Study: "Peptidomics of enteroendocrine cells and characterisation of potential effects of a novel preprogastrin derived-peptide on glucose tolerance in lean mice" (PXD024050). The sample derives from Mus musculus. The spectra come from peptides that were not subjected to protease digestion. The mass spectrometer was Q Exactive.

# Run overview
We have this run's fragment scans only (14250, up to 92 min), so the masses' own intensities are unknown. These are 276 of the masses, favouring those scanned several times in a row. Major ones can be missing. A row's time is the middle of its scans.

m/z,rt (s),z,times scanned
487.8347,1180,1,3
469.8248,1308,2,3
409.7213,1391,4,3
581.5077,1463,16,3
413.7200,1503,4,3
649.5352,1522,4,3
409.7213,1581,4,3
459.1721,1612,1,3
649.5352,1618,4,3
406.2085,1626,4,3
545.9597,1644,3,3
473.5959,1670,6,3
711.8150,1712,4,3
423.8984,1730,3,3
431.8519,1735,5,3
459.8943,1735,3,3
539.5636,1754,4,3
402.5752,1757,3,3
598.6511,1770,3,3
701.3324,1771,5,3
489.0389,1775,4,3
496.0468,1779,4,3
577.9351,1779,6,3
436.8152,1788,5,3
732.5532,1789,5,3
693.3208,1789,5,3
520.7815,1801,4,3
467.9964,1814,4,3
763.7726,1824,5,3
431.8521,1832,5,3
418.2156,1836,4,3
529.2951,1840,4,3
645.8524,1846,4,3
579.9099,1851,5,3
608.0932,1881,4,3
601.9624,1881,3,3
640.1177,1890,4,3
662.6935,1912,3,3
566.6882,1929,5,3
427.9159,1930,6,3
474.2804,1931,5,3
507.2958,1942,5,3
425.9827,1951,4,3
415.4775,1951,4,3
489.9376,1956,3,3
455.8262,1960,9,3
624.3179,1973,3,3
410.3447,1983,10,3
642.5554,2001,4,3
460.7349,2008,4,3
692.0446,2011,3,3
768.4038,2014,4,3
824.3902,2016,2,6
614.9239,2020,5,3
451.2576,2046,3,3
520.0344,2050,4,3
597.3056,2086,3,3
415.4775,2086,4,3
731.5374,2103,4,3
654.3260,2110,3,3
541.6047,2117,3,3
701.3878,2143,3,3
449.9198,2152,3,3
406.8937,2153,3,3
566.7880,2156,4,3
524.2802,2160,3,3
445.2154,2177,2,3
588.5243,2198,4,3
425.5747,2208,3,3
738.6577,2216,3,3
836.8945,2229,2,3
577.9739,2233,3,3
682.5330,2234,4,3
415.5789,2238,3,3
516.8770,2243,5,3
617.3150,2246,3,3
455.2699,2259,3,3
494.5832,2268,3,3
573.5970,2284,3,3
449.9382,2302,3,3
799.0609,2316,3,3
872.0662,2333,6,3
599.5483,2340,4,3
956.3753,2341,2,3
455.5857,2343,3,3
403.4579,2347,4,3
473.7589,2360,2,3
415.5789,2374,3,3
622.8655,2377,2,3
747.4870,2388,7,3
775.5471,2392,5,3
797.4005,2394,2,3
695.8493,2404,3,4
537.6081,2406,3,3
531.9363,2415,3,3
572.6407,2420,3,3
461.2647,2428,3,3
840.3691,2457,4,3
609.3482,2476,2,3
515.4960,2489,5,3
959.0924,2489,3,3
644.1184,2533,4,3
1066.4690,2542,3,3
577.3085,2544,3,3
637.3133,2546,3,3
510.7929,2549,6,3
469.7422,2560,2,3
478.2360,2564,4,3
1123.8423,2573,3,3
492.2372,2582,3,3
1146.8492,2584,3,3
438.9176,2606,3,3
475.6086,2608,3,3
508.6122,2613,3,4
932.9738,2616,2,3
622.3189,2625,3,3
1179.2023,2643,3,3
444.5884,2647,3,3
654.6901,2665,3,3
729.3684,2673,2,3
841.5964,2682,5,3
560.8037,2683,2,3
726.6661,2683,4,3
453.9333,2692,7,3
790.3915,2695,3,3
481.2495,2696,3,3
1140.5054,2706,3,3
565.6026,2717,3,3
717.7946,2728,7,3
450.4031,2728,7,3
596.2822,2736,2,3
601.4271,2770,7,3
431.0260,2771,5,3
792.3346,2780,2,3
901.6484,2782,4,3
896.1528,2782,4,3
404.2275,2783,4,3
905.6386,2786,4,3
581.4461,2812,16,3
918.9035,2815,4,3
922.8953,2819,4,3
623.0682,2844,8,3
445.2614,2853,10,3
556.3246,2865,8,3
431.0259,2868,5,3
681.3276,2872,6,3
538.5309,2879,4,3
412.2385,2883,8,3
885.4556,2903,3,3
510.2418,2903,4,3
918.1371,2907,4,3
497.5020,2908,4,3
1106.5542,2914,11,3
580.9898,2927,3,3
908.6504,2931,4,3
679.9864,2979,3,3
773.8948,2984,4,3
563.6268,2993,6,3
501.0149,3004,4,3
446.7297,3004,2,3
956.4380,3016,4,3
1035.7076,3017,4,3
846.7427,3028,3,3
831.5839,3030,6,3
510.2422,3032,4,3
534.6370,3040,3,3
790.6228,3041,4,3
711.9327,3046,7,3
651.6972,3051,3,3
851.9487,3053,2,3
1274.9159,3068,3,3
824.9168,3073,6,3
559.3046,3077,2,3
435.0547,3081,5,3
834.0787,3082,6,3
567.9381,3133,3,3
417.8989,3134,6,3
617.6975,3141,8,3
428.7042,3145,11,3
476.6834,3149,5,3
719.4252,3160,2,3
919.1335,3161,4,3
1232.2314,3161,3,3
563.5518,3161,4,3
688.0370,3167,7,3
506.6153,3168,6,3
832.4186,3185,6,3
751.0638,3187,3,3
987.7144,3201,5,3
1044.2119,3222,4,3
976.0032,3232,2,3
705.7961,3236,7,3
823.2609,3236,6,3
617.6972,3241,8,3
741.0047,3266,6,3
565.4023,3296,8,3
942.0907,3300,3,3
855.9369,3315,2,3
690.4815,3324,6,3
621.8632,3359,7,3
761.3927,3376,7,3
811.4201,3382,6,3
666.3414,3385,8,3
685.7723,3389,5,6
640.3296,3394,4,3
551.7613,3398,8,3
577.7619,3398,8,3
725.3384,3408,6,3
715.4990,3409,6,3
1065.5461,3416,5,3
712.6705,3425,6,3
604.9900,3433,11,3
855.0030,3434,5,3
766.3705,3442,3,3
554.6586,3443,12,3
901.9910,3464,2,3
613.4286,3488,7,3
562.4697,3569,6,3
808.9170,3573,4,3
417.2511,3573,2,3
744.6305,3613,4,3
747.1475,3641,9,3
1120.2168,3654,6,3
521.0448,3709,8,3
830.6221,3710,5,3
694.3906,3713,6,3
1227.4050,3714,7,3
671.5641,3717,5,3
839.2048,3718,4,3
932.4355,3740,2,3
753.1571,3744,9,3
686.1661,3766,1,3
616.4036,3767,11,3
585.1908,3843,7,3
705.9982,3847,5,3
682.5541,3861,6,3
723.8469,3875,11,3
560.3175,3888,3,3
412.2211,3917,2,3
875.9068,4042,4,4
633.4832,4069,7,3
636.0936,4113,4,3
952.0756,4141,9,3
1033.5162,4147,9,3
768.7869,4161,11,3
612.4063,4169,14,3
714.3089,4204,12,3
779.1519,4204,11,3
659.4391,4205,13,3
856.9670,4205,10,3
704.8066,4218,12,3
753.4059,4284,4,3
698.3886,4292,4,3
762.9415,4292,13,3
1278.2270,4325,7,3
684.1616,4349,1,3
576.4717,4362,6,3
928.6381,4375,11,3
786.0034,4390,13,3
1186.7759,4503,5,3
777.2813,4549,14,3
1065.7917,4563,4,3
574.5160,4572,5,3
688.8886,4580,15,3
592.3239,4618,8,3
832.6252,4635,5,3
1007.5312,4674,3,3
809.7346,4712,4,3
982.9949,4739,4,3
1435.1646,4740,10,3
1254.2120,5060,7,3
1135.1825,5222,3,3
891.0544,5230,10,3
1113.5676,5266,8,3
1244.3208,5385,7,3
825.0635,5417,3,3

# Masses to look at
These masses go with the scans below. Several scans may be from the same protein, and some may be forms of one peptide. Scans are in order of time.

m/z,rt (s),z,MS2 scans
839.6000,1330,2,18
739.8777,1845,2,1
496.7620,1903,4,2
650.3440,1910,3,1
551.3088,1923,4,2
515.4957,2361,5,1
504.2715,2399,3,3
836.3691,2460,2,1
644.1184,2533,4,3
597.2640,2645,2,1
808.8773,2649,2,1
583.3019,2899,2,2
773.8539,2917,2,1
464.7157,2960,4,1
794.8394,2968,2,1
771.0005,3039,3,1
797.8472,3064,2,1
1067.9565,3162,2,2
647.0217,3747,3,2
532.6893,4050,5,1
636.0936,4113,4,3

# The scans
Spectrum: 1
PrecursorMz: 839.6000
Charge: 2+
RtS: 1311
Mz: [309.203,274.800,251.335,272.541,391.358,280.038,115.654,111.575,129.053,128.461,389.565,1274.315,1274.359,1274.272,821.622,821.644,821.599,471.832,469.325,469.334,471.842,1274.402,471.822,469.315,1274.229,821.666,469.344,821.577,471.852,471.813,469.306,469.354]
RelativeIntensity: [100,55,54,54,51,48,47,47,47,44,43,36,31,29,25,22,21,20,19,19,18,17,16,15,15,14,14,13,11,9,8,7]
Putative peptide: not identified

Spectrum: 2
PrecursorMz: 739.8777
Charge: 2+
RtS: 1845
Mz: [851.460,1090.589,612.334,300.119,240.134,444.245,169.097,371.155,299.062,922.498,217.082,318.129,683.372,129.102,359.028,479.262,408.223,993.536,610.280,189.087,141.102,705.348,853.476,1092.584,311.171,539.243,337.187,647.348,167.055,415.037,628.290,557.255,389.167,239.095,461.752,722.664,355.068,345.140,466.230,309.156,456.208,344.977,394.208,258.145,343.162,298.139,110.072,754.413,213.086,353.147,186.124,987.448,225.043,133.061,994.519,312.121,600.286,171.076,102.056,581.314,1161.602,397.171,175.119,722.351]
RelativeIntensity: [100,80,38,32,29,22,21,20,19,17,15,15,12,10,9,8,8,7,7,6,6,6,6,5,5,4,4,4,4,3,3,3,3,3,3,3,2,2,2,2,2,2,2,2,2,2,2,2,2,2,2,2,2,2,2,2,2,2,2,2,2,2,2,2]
Putative peptide: SETAPAAPAAPAPAEK, probability 99%
Protein: Histone H1.4 (H1-4, P43274)
Fragment ions: y4 (444.245), y6 (612.334), y7 (683.372), y8 (754.413), y9 (851.460), y10 (922.498), y10 2+ (461.752), y11 (993.536), y12 (1090.589), y13 2+ (581.314), b2 (217.082), b3 (318.129), b4 (389.167), b6 (557.255), b7 (628.290), y1-H2O (129.102), y2-H2O (258.145), b3-H2O (300.119), b4-H2O (371.155), b6-H2O (539.243), b7-H2O (610.280), a2 (189.087), internal AP-CO (141.102), internal AP (169.097), internal APA (240.134), internal PAE (298.139), internal APAA (311.171), internal PAAP (337.187), internal PAAPA (408.223), internal PAPAE (466.230), internal PAAPAA (479.262), imm(E) (102.056)

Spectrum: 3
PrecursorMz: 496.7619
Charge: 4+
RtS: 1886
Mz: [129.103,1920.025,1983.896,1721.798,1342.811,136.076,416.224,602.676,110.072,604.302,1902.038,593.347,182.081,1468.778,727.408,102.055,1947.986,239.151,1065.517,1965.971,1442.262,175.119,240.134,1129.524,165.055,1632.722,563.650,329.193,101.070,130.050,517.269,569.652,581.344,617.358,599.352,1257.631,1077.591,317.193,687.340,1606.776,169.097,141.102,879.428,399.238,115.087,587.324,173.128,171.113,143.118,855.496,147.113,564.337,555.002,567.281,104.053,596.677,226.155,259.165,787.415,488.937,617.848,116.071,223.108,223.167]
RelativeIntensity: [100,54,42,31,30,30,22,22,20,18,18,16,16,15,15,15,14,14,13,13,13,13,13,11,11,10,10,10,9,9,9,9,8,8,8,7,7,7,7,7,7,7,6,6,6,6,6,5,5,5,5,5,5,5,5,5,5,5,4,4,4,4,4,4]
Putative peptide: [+42.0106]-SIRVTQKSYKM[+15.9949]STSGPR, probability 99%
Protein: Keratin, type II cytoskeletal 8 (Krt8, P11679) (or a close relative)
Fragment ions: y1 (175.119), y3 (329.193), y4 (416.224), y5 (517.269), y6 (604.302), y8 (879.428), y10 (1129.524), y11 (1257.631), b1 (130.050), b3 (399.238), b5 (599.352), b6 (727.408), b7 (855.496), b10 2+ (617.358), y7-CH4SO (687.340), b5-H2O (581.344), a1 (102.055), imm(Q) (101.070), imm(M) (104.053), imm(Y) (136.076)

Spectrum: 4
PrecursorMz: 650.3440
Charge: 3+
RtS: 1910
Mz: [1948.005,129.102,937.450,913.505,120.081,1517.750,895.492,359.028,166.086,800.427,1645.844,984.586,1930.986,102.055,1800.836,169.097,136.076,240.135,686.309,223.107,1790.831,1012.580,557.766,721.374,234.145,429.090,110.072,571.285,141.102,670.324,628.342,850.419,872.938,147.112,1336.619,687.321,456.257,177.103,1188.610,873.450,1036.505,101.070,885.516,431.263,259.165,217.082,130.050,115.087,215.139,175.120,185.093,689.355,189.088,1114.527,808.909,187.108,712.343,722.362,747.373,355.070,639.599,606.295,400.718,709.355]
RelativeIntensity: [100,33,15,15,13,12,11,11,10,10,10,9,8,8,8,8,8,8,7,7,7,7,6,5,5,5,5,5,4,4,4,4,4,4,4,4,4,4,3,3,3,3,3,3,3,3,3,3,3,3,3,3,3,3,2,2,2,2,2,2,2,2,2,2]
Putative peptide: IETRDGKLVSESSDVVSK, probability 99%
Protein: Keratin, type II cytoskeletal 8 (Krt8, P11679) (or a close relative)
Fragment ions: y1 (147.112), y2 (234.145), y7 (721.374), y8 (850.419), y9 (937.450), y10 (1036.505), b7 (800.427), b7 2+ (400.718), b8 (913.505), b9 (1012.580), b14 (1517.750), b15 2+ (808.909), y1-H2O (129.102), b8-H2O (895.492), a2 (215.139), a8 (885.516), a9 (984.586), imm(E) (102.055)

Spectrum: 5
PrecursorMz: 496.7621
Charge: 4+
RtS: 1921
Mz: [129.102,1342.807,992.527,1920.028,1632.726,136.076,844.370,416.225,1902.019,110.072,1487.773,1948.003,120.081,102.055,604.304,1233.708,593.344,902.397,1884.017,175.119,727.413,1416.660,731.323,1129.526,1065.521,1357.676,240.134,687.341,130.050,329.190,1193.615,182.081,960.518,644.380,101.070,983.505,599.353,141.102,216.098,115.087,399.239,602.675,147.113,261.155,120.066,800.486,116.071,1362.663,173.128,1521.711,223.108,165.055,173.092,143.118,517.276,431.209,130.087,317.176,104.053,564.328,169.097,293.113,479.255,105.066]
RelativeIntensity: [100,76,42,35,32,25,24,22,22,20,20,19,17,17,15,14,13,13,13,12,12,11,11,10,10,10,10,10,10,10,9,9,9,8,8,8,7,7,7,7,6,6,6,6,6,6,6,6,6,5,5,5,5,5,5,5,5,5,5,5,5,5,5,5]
The same precursor as scan 3. Shared peaks include scan 3's b5, b6, y1, y3, y4, y5, y6 and y10.
Putative peptide: [+42.0106]-SIRVTQKSYKM[+15.9949]STSGPR, probability 99%
Protein: Keratin, type II cytoskeletal 8 (Krt8, P11679) (or a close relative)
Fragment ions: y1 (175.119), y3 (329.190), y4 (416.225), y5 (517.276), y6 (604.304), y10 (1129.526), b1 (130.050), b3 (399.239), b5 (599.353), b6 (727.413), b10 (1233.708), y7-CH4SO (687.341), y8-H2O 2+ (431.209), a1 (102.055), imm(Q) (101.070), imm(M) (104.053), imm(Y) (136.076)

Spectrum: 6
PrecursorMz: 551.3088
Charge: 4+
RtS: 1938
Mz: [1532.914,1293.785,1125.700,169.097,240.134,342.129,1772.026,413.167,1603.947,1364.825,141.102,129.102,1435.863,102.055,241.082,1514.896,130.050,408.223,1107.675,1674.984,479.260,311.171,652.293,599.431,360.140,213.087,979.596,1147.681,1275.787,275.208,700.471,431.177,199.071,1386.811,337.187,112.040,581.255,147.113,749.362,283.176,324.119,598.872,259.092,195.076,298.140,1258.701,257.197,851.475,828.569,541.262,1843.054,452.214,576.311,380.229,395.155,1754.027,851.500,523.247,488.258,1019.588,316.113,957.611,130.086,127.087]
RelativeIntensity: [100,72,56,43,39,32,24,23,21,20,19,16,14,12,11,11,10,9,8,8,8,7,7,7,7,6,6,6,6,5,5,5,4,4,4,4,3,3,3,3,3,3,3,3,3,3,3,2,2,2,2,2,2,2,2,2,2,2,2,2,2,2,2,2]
Putative peptide: [+42.0106]-SETAPAAPAAPAPAEKTPVKKK, probability 99%
Protein: Histone H1.4 (H1-4, P43274)
Fragment ions: y1 (147.113), y2 (275.208), y5 (599.431), y6 (700.471), y7 (828.569), y8 (957.611), y10 (1125.700), y11 2+ (598.872), y12 (1293.785), y13 (1364.825), y14 (1435.863), y15 (1532.914), y16 (1603.947), y17 (1674.984), y18 (1772.026), b1 (130.050), b2 (259.092), b3 (360.140), b4 (431.177), y1-H2O (129.102), y1-NH3 (130.086), y2-H2O (257.197), y10-H2O (1107.675), y12-H2O (1275.787), y15-H2O (1514.896), y18-H2O (1754.027), b2-H2O (241.082), b3-H2O (342.129), b4-H2O (413.167), b6-H2O (581.255), b7-H2O (652.293), a1 (102.055), internal AP-CO (141.102), internal AP (169.097), internal APA (240.134), internal PAE (298.140), internal APAA (311.171), internal PAAP (337.187), internal PAAPA (408.223), internal PAAPAA (479.260)

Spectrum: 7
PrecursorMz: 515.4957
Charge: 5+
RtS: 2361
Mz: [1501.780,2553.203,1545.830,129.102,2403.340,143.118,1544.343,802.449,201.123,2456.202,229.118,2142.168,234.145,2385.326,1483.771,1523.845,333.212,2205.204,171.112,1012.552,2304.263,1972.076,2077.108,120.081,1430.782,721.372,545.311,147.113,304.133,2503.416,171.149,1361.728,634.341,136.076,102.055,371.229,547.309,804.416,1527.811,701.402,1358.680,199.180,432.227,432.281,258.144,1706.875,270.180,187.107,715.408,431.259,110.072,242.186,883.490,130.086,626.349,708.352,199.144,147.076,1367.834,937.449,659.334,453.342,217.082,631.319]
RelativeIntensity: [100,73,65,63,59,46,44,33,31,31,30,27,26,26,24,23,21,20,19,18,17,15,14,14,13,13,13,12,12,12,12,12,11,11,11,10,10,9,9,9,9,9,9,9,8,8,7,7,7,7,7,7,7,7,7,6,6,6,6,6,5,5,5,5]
Compared with scan 4, the neutral mass is about 624.43 Da heavier. Recurring here: scan 4's y1, y2, y7 and y9. Shifted by that mass: scan 4's b14 to 2142.168 (b20 here).
Putative peptide: AVVVKKIETRDGKLVSESSDVVSK, probability 99%
Protein: Keratin, type II cytoskeletal 8 (Krt8, P11679) (or a close relative)
Fragment ions: y1 (147.113), y2 (234.145), y3 (333.212), y4 (432.281), y5 (547.309), y6 (634.341), y7 (721.372), y9 (937.449), y16 (1706.875), y19 (2077.108), y20 (2205.204), y21 (2304.263), y22 (2403.340), b2 (171.112), b3 (270.180), b20 (2142.168), y1-H2O (129.102), y1-NH3 (130.086), y22-H2O (2385.326), a2 (143.118), a3 (242.186), internal KIE (371.229), imm(E) (102.055)

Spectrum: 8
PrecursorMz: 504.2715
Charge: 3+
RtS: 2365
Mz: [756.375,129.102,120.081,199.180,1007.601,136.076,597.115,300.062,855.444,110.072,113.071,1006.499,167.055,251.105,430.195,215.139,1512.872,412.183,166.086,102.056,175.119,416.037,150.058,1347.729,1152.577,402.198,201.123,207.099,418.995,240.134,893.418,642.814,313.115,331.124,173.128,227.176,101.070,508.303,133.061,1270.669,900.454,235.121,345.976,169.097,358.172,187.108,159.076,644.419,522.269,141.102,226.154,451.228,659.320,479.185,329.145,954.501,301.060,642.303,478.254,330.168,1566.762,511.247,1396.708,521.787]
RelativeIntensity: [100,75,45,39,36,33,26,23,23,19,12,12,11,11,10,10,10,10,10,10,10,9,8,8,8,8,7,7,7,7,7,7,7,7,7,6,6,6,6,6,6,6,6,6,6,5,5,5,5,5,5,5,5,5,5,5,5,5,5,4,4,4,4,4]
Putative peptide: IIGGDTVVPHSRPY, probability 90%
Protein: Granzyme A (Gzma, P11032)
Fragment ions: y4 (522.269), y5 (659.320), y5 2+ (330.168), y6 (756.375), y7 (855.444), y8 (954.501), y12 2+ (642.814), b2 (227.176), y5-NH3 (642.303), y10-H2O (1152.577), a2 (199.180), internal GGDT (331.124), internal PHSR (478.254), imm(H) (110.072), imm(Y) (136.076)

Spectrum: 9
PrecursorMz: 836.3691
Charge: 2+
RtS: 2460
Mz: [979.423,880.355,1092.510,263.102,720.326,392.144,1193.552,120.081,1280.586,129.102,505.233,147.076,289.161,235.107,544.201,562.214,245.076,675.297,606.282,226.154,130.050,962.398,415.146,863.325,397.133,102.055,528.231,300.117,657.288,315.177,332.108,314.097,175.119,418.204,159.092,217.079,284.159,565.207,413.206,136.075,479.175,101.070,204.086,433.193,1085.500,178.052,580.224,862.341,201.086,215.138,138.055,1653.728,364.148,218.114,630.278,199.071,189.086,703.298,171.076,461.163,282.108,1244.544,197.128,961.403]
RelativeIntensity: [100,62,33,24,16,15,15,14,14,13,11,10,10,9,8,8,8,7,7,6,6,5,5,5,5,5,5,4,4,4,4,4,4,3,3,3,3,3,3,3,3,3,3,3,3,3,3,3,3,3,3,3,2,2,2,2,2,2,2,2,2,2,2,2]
Putative peptide: FDESTIVC[+57.0215]NTSEGGR, probability 99%
Protein: Galectin-2 (Lgals2, Q9CQW5)
Fragment ions: y1 (175.119), y3 (289.161), y4 (418.204), y5 (505.233), y6 (606.282), y7 (720.326), y8 (880.355), y9 (979.423), y10 (1092.510), y11 (1193.552), y12 (1280.586), b2 (263.102), b3 (392.144), b4 (479.175), b5 (580.224), y7-NH3 (703.298), y8-H2O (862.341), y8-NH3 (863.325), y9-NH3 (962.398), b4-H2O (461.163), b5-H2O (562.214), b6-H2O (675.297), a2 (235.107), a3 (364.148), internal ST-H2O (171.076), internal ST (189.086), internal TI-H2O (197.128), internal ES-H2O (199.071), internal TI (215.138), internal ES (217.079), internal DE (245.076), internal DES-H2O (314.097), internal DES (332.108), imm(E) (102.055), imm(F) (120.081)

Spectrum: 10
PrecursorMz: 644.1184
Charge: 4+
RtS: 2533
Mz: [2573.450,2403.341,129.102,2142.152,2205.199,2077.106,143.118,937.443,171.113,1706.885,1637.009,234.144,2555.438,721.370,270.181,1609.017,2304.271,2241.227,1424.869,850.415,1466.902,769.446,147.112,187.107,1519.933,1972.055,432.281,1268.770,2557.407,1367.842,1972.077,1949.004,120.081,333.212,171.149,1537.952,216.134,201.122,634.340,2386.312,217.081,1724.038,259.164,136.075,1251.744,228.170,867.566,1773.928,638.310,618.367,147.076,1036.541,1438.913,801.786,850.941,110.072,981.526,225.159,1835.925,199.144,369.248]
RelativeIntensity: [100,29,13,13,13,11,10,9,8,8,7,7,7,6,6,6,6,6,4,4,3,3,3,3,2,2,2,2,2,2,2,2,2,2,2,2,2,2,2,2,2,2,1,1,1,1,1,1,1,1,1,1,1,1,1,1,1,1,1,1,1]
Same neutral mass as scan 7, at another charge, but 3 min later. Recurring here: scan 7's y6, y7, y9, y16, y19, y20, y21 and y22.
Putative peptide: AVVVKKIETRDGKLVSESSDVVSK, probability 99%
Protein: Keratin, type II cytoskeletal 8 (Krt8, P11679) (or a close relative)
Fragment ions: y1 (147.112), y2 (234.144), y3 (333.212), y4 (432.281), y6 (634.340), y7 (721.370), y8 (850.415), y9 (937.443), y16 (1706.885), y17 (1835.925), y18 (1949.004), y19 (2077.106), y20 (2205.199), y21 (2304.271), y22 (2403.341), y22 3+ (801.786), b2 (171.113), b3 (270.181), b4 (369.248), b8 (867.566), b14 (1537.952), b15 (1637.009), b16 (1724.038), b17 3+ (618.367), b20 (2142.152), b21 (2241.227), y1-H2O (129.102), y2-H2O (216.134), y22-NH3 (2386.312), b14-H2O (1519.933), a2 (143.118), a15 (1609.017), parent (2573.450), internal VV-CO (171.149), internal VS (187.107), internal VV (199.144), internal SE (217.081), internal VK (228.170)

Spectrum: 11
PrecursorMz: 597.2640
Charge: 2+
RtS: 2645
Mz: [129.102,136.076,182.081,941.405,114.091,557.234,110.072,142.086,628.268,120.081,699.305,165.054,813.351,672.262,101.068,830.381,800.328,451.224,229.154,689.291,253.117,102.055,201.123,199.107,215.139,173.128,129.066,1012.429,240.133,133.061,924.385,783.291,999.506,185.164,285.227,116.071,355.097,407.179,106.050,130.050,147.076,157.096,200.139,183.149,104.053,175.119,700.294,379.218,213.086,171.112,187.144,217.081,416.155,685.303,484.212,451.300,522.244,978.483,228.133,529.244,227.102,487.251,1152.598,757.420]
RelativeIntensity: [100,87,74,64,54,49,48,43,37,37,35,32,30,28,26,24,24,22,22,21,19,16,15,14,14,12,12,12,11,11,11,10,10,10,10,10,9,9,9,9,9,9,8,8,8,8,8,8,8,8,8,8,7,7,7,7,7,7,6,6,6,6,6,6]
Putative peptide: [+42.0106]-VDYHAANQAY, probability 99%
Protein: Alpha-actinin-4 (Actn4, P57780)
Fragment ions: y1 (182.081), y2 (253.117), b1 (142.086), b4 (557.234), b5 (628.268), b6 (699.305), b7 (813.351), b7 2+ (407.179), b8 (941.405), b9 (1012.429), b8-NH3 (924.385), a1 (114.091), internal DYH (416.155), imm(H) (110.072), imm(Y) (136.076)

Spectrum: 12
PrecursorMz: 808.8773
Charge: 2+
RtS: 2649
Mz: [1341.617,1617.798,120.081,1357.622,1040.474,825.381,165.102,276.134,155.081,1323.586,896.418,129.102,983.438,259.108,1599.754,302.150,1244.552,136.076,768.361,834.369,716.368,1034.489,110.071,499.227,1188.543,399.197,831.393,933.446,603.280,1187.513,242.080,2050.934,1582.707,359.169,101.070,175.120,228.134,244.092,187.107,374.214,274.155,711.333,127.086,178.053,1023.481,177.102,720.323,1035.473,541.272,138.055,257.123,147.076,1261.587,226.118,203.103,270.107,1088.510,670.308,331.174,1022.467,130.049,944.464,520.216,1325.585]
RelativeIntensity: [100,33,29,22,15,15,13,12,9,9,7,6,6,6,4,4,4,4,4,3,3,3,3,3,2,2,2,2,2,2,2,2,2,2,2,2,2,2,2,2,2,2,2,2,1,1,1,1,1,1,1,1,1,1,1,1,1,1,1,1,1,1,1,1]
Putative peptide: FQPGFGSAGGSNTFSR, probability 99%
Protein: Keratin, type II cytoskeletal 8 (Krt8, P11679) (or a close relative)
Fragment ions: y1 (175.120), y6 (711.333), y7 (768.361), y8 (825.381), y9 (896.418), y10 (983.438), y11 (1040.474), y13 (1244.552), y14 (1341.617), b2 (276.134), y11-H2O (1022.467), y14-H2O (1323.586), b2-NH3 (259.108), internal PG-CO (127.086), internal PG (155.081), internal QP (226.118), internal PGF (302.150), internal PGFG (359.169), imm(Q) (101.070), imm(F) (120.081)

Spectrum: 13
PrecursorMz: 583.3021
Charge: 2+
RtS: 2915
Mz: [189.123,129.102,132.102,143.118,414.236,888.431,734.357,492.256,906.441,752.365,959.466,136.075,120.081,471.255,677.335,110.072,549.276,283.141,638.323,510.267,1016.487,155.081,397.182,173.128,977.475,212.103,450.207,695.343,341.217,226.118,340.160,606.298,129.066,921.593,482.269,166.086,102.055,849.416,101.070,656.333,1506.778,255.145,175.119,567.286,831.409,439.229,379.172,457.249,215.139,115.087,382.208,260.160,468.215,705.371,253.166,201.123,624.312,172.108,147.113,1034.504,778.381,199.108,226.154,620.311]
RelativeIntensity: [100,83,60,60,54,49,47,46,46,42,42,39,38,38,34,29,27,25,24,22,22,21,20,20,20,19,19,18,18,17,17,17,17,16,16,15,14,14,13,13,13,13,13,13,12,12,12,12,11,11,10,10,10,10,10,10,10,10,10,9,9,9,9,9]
Putative peptide: GAGPGGLGGAGPGAGL, probability 98%
Protein: Elastin (Eln, P54320)
Fragment ions: y1 (132.102), y2 (189.123), y3 (260.160), y5 (414.236), y6 (471.255), y9 (656.333), b2 (129.066), b4 (283.141), b5 (340.160), b6 (397.182), b7 (510.267), b8 (567.286), b9 (624.312), b10 (695.343), b11 (752.365), b12 (849.416), b13 (906.441), b14 (977.475), b15 (1034.504), b6-H2O (379.172), b7-H2O (492.256), b8-H2O (549.276), b9-H2O (606.298), b10-H2O (677.335), b11-H2O (734.357), b12-H2O (831.409), b13-H2O (888.431), b14-H2O (959.466), b15-H2O (1016.487), a2 (101.070), a4 (255.145), a7 (482.269), internal GP (155.081), internal GPG (212.103), internal AGP (226.118), internal PGGLG (382.208), internal PGGLGG (439.229)

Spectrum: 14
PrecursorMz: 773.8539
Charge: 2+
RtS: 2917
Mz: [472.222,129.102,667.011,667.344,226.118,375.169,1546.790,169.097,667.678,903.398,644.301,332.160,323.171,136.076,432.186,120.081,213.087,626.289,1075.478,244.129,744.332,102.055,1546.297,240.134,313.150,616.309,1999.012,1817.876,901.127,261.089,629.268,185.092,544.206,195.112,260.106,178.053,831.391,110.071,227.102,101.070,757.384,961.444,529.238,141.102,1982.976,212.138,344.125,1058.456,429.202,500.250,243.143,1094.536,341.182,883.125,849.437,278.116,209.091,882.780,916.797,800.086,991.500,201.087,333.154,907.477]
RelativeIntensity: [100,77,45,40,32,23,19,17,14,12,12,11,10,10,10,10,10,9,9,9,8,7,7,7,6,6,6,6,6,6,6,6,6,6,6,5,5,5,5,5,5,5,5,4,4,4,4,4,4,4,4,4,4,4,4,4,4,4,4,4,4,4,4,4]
Putative peptide: PAYPAGSPGYNPPQM, probability 99%
Protein: Galectin-4 (Lgals4, Q8K419)
Fragment ions: y2 (278.116), y3 (375.169), y4 (472.222), y8 (903.398), b2 (169.097), b3 (332.160), b5 (500.250), b7 (644.301), b10 (961.444), b11 (1075.478), y2-H2O (260.106), y2-NH3 (261.089), b7-H2O (626.289), b11-NH3 (1058.456), a2 (141.102), a7 (616.309), internal PAG (226.118), internal PAGS (313.150), internal PPQ (323.171), internal PGYN (432.186), internal PGYNP (529.238), imm(Q) (101.070), imm(Y) (136.076)

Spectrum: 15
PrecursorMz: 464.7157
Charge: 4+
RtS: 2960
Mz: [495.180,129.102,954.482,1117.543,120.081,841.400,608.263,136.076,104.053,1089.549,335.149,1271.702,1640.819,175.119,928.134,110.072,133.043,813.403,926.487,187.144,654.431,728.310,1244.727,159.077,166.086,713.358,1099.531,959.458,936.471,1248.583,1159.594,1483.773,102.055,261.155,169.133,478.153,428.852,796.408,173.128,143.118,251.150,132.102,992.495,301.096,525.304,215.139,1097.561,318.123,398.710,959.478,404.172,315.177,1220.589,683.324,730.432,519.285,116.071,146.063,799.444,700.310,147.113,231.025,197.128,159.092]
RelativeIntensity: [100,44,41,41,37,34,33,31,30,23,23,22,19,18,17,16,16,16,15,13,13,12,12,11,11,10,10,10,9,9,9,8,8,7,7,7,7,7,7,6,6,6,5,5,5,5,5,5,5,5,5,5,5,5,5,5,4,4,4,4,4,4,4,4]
Putative peptide: GTC[+57.0215]SKGHLLYMLC[+57.0215]C[+57.0215]R, probability 99%
Protein: Alpha-defensin 24 (Defa24, Q5G865)
Fragment ions: y1 (175.119), y2 (335.149), y3 (495.180), y4 (608.263), b2 (159.077), b7 (728.310), b8 (841.400), b9 (954.482), b10 (1117.543), b11 (1248.583), y2-NH3 (318.123), y3-NH3 (478.153), b3-H2O (301.096), b9-H2O (936.471), b10-H2O (1099.531), a8 (813.403), a9 (926.487), a10 (1089.549), a11 (1220.589), internal HL (251.150), imm(M) (104.053), imm(H) (110.072), imm(C(cam)) (133.043), imm(Y) (136.076)

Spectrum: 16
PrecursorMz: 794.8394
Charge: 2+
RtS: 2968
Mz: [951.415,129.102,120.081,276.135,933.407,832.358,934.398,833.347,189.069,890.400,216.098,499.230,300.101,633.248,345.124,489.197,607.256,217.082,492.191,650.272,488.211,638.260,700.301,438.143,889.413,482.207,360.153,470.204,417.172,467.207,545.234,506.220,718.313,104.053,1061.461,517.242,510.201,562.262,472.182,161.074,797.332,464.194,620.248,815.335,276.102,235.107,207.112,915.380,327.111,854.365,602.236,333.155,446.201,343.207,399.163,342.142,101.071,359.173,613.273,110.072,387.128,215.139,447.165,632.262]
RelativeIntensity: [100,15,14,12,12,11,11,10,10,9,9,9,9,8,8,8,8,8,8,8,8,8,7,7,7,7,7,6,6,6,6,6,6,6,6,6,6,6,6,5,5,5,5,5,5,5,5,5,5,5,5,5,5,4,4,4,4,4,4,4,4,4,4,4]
Putative peptide: GMSSFQPGFGSAGGSNT, probability 99%
Protein: Keratin, type II cytoskeletal 8 (Krt8, P11679) (or a close relative)
Fragment ions: y6 (506.220), y8 (650.272), y10 (854.365), y11 (951.415), b2 (189.069), b3 (276.102), b5 (510.201), b6 (638.260), y2-H2O (216.098), y2-NH3 (217.082), y4-H2O (360.153), y5-H2O (417.172), y6-H2O (488.211), y6-NH3 (489.197), y8-H2O (632.262), y8-NH3 (633.248), y11-H2O (933.407), y12-H2O (1061.461), b4-H2O (345.124), b5-H2O (492.191), b6-H2O (620.248), a2 (161.074), a5 (482.207), internal SF-CO (207.112), internal SF (235.107), internal FQ (276.135), internal PGFG (359.173), internal PGFGS (446.201), internal PGFGSA (517.242), imm(Q) (101.071), imm(M) (104.053), imm(F) (120.081)

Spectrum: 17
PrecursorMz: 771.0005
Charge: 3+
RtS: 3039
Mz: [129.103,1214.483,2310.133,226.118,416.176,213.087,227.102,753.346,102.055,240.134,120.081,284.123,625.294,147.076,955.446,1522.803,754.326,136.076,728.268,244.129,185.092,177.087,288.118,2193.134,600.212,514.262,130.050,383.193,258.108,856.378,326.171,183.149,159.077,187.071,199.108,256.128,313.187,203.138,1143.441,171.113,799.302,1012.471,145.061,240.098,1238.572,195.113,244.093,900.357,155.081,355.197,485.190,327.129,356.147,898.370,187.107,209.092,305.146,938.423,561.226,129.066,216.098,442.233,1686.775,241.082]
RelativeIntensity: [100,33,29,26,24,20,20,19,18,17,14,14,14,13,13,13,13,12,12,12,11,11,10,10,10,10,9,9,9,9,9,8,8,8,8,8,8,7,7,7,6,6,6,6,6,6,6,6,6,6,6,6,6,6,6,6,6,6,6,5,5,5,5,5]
Putative peptide: TGEQPEEEDQAVSVSFGGTEGSA, probability 90%
Protein: CRS1C-3 (Defa39, Q9D848)
Fragment ions: y2 (177.087), b2 (159.077), b3 (288.118), b4 (416.176), b8 (900.357), b10 (1143.441), b11 (1214.483), y3-H2O (216.098), imm(E) (102.055), imm(F) (120.081)

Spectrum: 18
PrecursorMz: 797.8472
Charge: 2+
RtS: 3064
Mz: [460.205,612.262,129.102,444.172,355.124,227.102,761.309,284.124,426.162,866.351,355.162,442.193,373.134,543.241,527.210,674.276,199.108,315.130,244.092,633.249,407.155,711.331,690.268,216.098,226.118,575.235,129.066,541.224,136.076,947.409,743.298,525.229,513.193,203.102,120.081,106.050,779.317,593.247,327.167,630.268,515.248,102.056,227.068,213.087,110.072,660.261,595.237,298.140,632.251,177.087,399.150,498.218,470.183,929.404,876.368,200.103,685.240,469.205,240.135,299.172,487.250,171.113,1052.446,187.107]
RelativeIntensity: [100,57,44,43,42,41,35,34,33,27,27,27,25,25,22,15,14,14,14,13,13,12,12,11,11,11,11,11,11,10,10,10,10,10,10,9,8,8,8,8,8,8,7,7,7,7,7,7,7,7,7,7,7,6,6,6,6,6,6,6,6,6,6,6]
Putative peptide: EDQAVSVSFGDPEGAS, probability 90%; else EDQAVSVSFGDPEGSA, probability 5%
More than one sequence is compatible with the scan.
Protein: Alpha-defensin 24 (Defa24, Q5G865)
Fragment ions (first sequence): y1 (106.050), y2 (177.087), y5 (460.205), y6 (575.235), y7 (632.251), y8 (779.317), y9 (866.351), y11 (1052.446), b3 (373.134), b4 (444.172), b5 (543.241), b6 (630.268), y3-H2O (216.098), y5-H2O (442.193), y8-H2O (761.309), y10-H2O (947.409), b2-H2O (227.068), b3-H2O (355.124), b4-H2O (426.162), b5-H2O (525.229), b6-H2O (612.262), b7-H2O (711.331), a1 (102.056), a5 (515.248), internal GA (129.066), internal AV (171.113), internal VS (187.107), internal PE-CO (199.108), internal QA (200.103), internal DP (213.087), internal PE (227.102), internal DQ (244.092), internal PEG (284.124), internal QAV (299.172), internal DQA (315.130), internal PEGA (355.162), internal GDPE (399.150), internal SFGD (407.155), imm(F) (120.081)

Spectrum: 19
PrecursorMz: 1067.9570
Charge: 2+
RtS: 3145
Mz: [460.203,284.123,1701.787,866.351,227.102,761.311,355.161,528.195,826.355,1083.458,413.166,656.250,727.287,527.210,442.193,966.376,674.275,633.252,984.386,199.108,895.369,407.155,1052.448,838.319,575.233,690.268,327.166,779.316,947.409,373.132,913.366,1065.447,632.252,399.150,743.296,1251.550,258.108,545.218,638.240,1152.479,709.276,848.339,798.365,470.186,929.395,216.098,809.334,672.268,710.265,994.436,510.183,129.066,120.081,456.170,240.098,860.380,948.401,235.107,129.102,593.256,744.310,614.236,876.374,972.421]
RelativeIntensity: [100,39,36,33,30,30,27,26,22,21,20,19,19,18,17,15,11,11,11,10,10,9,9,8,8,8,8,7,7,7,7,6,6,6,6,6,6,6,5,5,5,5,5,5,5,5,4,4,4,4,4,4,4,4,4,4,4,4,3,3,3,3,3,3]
Compared with scan 18, the neutral mass is about 540.22 Da heavier. The peaks in common include scan 18's y5, y6, y7, y8, y9 and y11. Moved by the same mass: scan 18's b4 to 984.386 (b9 here), b5 to 1083.458 (b10 here).
Putative peptide: EQPGEEDQAVSVSFGDPEGAS, probability 80%; else EQPGEDEQAVSVSFGDPEGAS, probability 10%; else EQPGEEDQAVSVSFGDPEGSA, probability 5%
Protein: Alpha-defensin 24 (Defa24, Q5G865), if the peptide is right
Fragment ions (first sequence): y5 (460.203), y6 (575.233), y7 (632.252), y8 (779.316), y9 (866.351), y11 (1052.448), b2 (258.108), b3 (355.161), b9 (984.386), b10 (1083.458), y3-H2O (216.098), y5-H2O (442.193), y7-H2O (614.236), y8-H2O (761.311), y9-H2O (848.339), y10-H2O (947.409), b2-H2O (240.098), b9-H2O (966.376), b10-H2O (1065.447), b11-H2O (1152.479), b12-H2O (1251.550), a3 (327.166), internal GA (129.066), internal PE-CO (199.108), internal PE (227.102), internal SF (235.107), internal PGE (284.123), internal EDQ (373.132), internal GDPE (399.150), internal SFGD (407.155), internal PGEE (413.166), internal PGEED (528.195), internal PGEEDQ (656.250), imm(F) (120.081)

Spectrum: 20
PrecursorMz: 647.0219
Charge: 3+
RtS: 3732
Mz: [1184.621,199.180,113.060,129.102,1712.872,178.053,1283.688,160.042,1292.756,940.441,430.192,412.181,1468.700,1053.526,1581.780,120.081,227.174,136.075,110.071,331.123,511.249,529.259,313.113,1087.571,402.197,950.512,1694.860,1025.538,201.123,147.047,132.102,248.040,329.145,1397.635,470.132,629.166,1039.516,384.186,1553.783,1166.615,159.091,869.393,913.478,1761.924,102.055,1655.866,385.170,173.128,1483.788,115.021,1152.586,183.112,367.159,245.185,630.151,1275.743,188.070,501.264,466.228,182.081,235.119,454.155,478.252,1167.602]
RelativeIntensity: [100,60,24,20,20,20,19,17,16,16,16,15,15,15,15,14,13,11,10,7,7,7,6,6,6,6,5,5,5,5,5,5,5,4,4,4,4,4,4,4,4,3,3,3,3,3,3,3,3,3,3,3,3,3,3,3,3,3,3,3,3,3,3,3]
Relative to scan 8, this peptide measures about 428.25 Da heavier. Recurring here: scan 8's b2. Shifted by that mass: that scan's y4 to 950.512 (y8 here), y5 to 1087.571 (y9 here), y6 to 1184.621 (y10 here), y7 to 1283.688 (y11 here).
Putative peptide: IIGGDTVVPHSRPYMALL, probability 99%
Protein: Granzyme A (Gzma, P11032)
Fragment ions: y1 (132.102), y2 (245.185), y8 (950.512), y9 (1087.571), y10 (1184.621), y11 (1283.688), y15 (1655.866), y16 (1712.872), y17 2+ (913.478), b2 (227.174), b16 (1694.860), y10-H2O (1166.615), y10-NH3 (1167.602), a2 (199.180), internal TV-CO (173.128), internal TV-H2O (183.112), internal TV (201.123), internal PH (235.119), internal GGDT (331.123), internal PHSR (478.252), imm(H) (110.071), imm(Y) (136.075)

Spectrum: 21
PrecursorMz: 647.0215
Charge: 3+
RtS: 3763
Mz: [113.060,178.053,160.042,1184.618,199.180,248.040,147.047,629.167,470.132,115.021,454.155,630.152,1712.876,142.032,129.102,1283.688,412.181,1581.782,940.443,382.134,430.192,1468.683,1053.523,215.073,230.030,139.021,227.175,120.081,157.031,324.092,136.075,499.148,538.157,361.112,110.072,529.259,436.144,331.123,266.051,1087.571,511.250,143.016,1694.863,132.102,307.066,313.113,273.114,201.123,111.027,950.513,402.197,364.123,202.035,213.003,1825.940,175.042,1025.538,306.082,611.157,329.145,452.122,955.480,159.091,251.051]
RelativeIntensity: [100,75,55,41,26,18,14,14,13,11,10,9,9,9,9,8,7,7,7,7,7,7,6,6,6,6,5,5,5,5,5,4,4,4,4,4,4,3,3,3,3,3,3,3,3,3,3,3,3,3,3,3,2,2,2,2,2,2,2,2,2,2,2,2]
The same precursor as scan 20. The peaks in common include scan 20's b2, b16, y1, y8, y9, y10, y11 and y16.
Putative peptide: IIGGDTVVPHSRPYMALL, probability 90%
Protein: Granzyme A (Gzma, P11032)
Fragment ions: y1 (132.102), y8 (950.513), y9 (1087.571), y10 (1184.618), y11 (1283.688), y16 (1712.876), b2 (227.175), b16 (1694.863), a2 (199.180), imm(H) (110.072), imm(Y) (136.075)

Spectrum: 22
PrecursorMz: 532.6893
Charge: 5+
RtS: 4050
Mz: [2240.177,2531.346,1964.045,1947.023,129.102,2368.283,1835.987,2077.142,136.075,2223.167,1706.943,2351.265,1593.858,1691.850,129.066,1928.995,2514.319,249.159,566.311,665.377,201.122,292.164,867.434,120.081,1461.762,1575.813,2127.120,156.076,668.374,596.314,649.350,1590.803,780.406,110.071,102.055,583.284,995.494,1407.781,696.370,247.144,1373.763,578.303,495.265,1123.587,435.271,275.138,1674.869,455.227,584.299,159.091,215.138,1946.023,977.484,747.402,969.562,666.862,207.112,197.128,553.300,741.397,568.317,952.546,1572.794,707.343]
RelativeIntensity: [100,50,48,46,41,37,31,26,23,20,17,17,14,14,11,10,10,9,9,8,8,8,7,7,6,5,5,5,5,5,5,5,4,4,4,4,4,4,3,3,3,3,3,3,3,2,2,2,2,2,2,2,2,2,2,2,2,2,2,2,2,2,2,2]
Putative peptide: GAYKYIQELWRKKQSDVMRFL, probability 99%
Protein: Large ribosomal subunit protein eL15 (Rpl15, Q9CZM2)
Fragment ions: y3 (435.271), y4 (566.311), y5 (665.377), y6 (780.406), y7 (867.434), y8 (995.494), y9 (1123.587), y11 (1407.781), y12 (1593.858), y13 (1706.943), y14 (1835.987), y15 (1964.045), y16 (2077.142), y17 (2240.177), y17 3+ (747.402), y18 (2368.283), y19 (2531.346), b2 (129.066), b5 (583.284), b6 (696.370), y8-H2O (977.484), y15-H2O (1946.023), y15-NH3 (1947.023), y17-NH3 (2223.167), y18-NH3 (2351.265), y19-NH3 (2514.319), a6 (668.374), internal YK (292.164), internal YKY (455.227), imm(E) (102.055), imm(F) (120.081), imm(Y) (136.075), imm(W) (159.091)

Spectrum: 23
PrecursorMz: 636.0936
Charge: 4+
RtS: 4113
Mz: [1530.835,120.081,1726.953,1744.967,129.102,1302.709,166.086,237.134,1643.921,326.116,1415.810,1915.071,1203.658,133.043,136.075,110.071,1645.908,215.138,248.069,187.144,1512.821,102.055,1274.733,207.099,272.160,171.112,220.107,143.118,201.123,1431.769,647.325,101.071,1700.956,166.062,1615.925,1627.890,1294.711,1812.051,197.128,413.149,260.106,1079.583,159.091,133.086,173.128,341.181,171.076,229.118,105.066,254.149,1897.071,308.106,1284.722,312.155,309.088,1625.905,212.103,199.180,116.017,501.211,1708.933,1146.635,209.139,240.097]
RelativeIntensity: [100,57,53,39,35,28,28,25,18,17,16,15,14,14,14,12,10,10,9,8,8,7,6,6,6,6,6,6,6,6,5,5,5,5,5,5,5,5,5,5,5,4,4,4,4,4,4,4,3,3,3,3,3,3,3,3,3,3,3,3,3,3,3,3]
Putative peptide: VHSKPAREQLGVLDITIGLTSC[+57.0215]F, probability 99%
Protein: Cytochrome c oxidase subunit 8A, mitochondrial (Cox8a, Q64445)
Fragment ions: y1 (166.086), y2 (326.116), y3 (413.149), b2 (237.134), b10 (1146.635), b11 (1203.658), b13 (1415.810), b14 (1530.835), b15 (1643.921), b16 (1744.967), b18 (1915.071), y2-H2O (308.106), b12-H2O (1284.722), b14-H2O (1512.821), b15-H2O (1625.905), b16-H2O (1726.953), b18-H2O (1897.071), a2 (209.139), a15 (1615.925), internal LG-CO (143.118), internal LG (171.112), internal IT-CO (187.144), internal IT-H2O (197.128), internal LD-CO (201.123), internal IT (215.138), internal LD (229.118), internal SC[+57.0215] (248.069), internal TIG-H2O (254.149), internal TIG (272.160), imm(Q) (101.071), imm(E) (102.055), imm(H) (110.071), imm(F) (120.081), imm(C(cam)) (133.043)

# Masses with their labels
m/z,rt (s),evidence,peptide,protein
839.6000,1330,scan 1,unassigned,-
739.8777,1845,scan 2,SETAPAAPAAPAPAEK,H1-4
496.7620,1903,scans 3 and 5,[+42.0106]-SIRVTQKSYKM[+15.9949]STSGPR,Krt8 (or a close relative)
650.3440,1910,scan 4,IETRDGKLVSESSDVVSK,Krt8 (or a close relative)
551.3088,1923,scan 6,[+42.0106]-SETAPAAPAAPAPAEKTPVKKK,H1-4
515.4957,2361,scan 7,AVVVKKIETRDGKLVSESSDVVSK,Krt8 (or a close relative)
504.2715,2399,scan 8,IIGGDTVVPHSRPY,Gzma
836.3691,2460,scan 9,FDESTIVC[+57.0215]NTSEGGR,Lgals2
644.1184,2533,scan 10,AVVVKKIETRDGKLVSESSDVVSK,Krt8 (or a close relative)
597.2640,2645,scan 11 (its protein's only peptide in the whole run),[+42.0106]-VDYHAANQAY,Actn4 (rests on one peptide)
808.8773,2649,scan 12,FQPGFGSAGGSNTFSR,Krt8 (or a close relative)
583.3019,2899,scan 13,GAGPGGLGGAGPGAGL,Eln
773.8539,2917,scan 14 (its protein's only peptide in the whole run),PAYPAGSPGYNPPQM,Lgals4 (rests on one peptide)
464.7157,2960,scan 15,GTC[+57.0215]SKGHLLYMLC[+57.0215]C[+57.0215]R,Defa24
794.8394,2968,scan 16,GMSSFQPGFGSAGGSNT,Krt8 (or a close relative)
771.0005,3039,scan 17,TGEQPEEEDQAVSVSFGGTEGSA,Defa39
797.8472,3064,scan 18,EDQAVSVSFGDPEGAS,Defa24
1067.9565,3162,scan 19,EQPGEEDQAVSVSFGDPEGAS (uncertain),"Defa24, if the peptide is right"
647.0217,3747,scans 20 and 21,IIGGDTVVPHSRPYMALL,Gzma
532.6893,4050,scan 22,GAYKYIQELWRKKQSDVMRFL,Rpl15
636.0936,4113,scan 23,VHSKPAREQLGVLDITIGLTSC[+57.0215]F,Cox8a

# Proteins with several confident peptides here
- Scans 2 and 6: 2 peptides of Histone H1.4 (H1-4, P43274). These scans cover residues 2-23 of its 219 residues.
- Scans 3, 4, 5, 7, 10, 12 and 16: 5 peptides of Keratin, type II cytoskeletal 8 (Krt8, P11679). These scans cover residues 2-18, 444-463 and 467-490 of its 490 residues.
- Scans 8, 20 and 21: 2 peptides of Granzyme A (Gzma, P11032). These scans cover residues 29-46 of its 260 residues.
- Scans 15 and 18: 2 peptides of Alpha-defensin 24 (Defa24, Q5G865). These scans cover residues 38-53 and 79-93 of its 93 residues. Scan 19 may belong here too.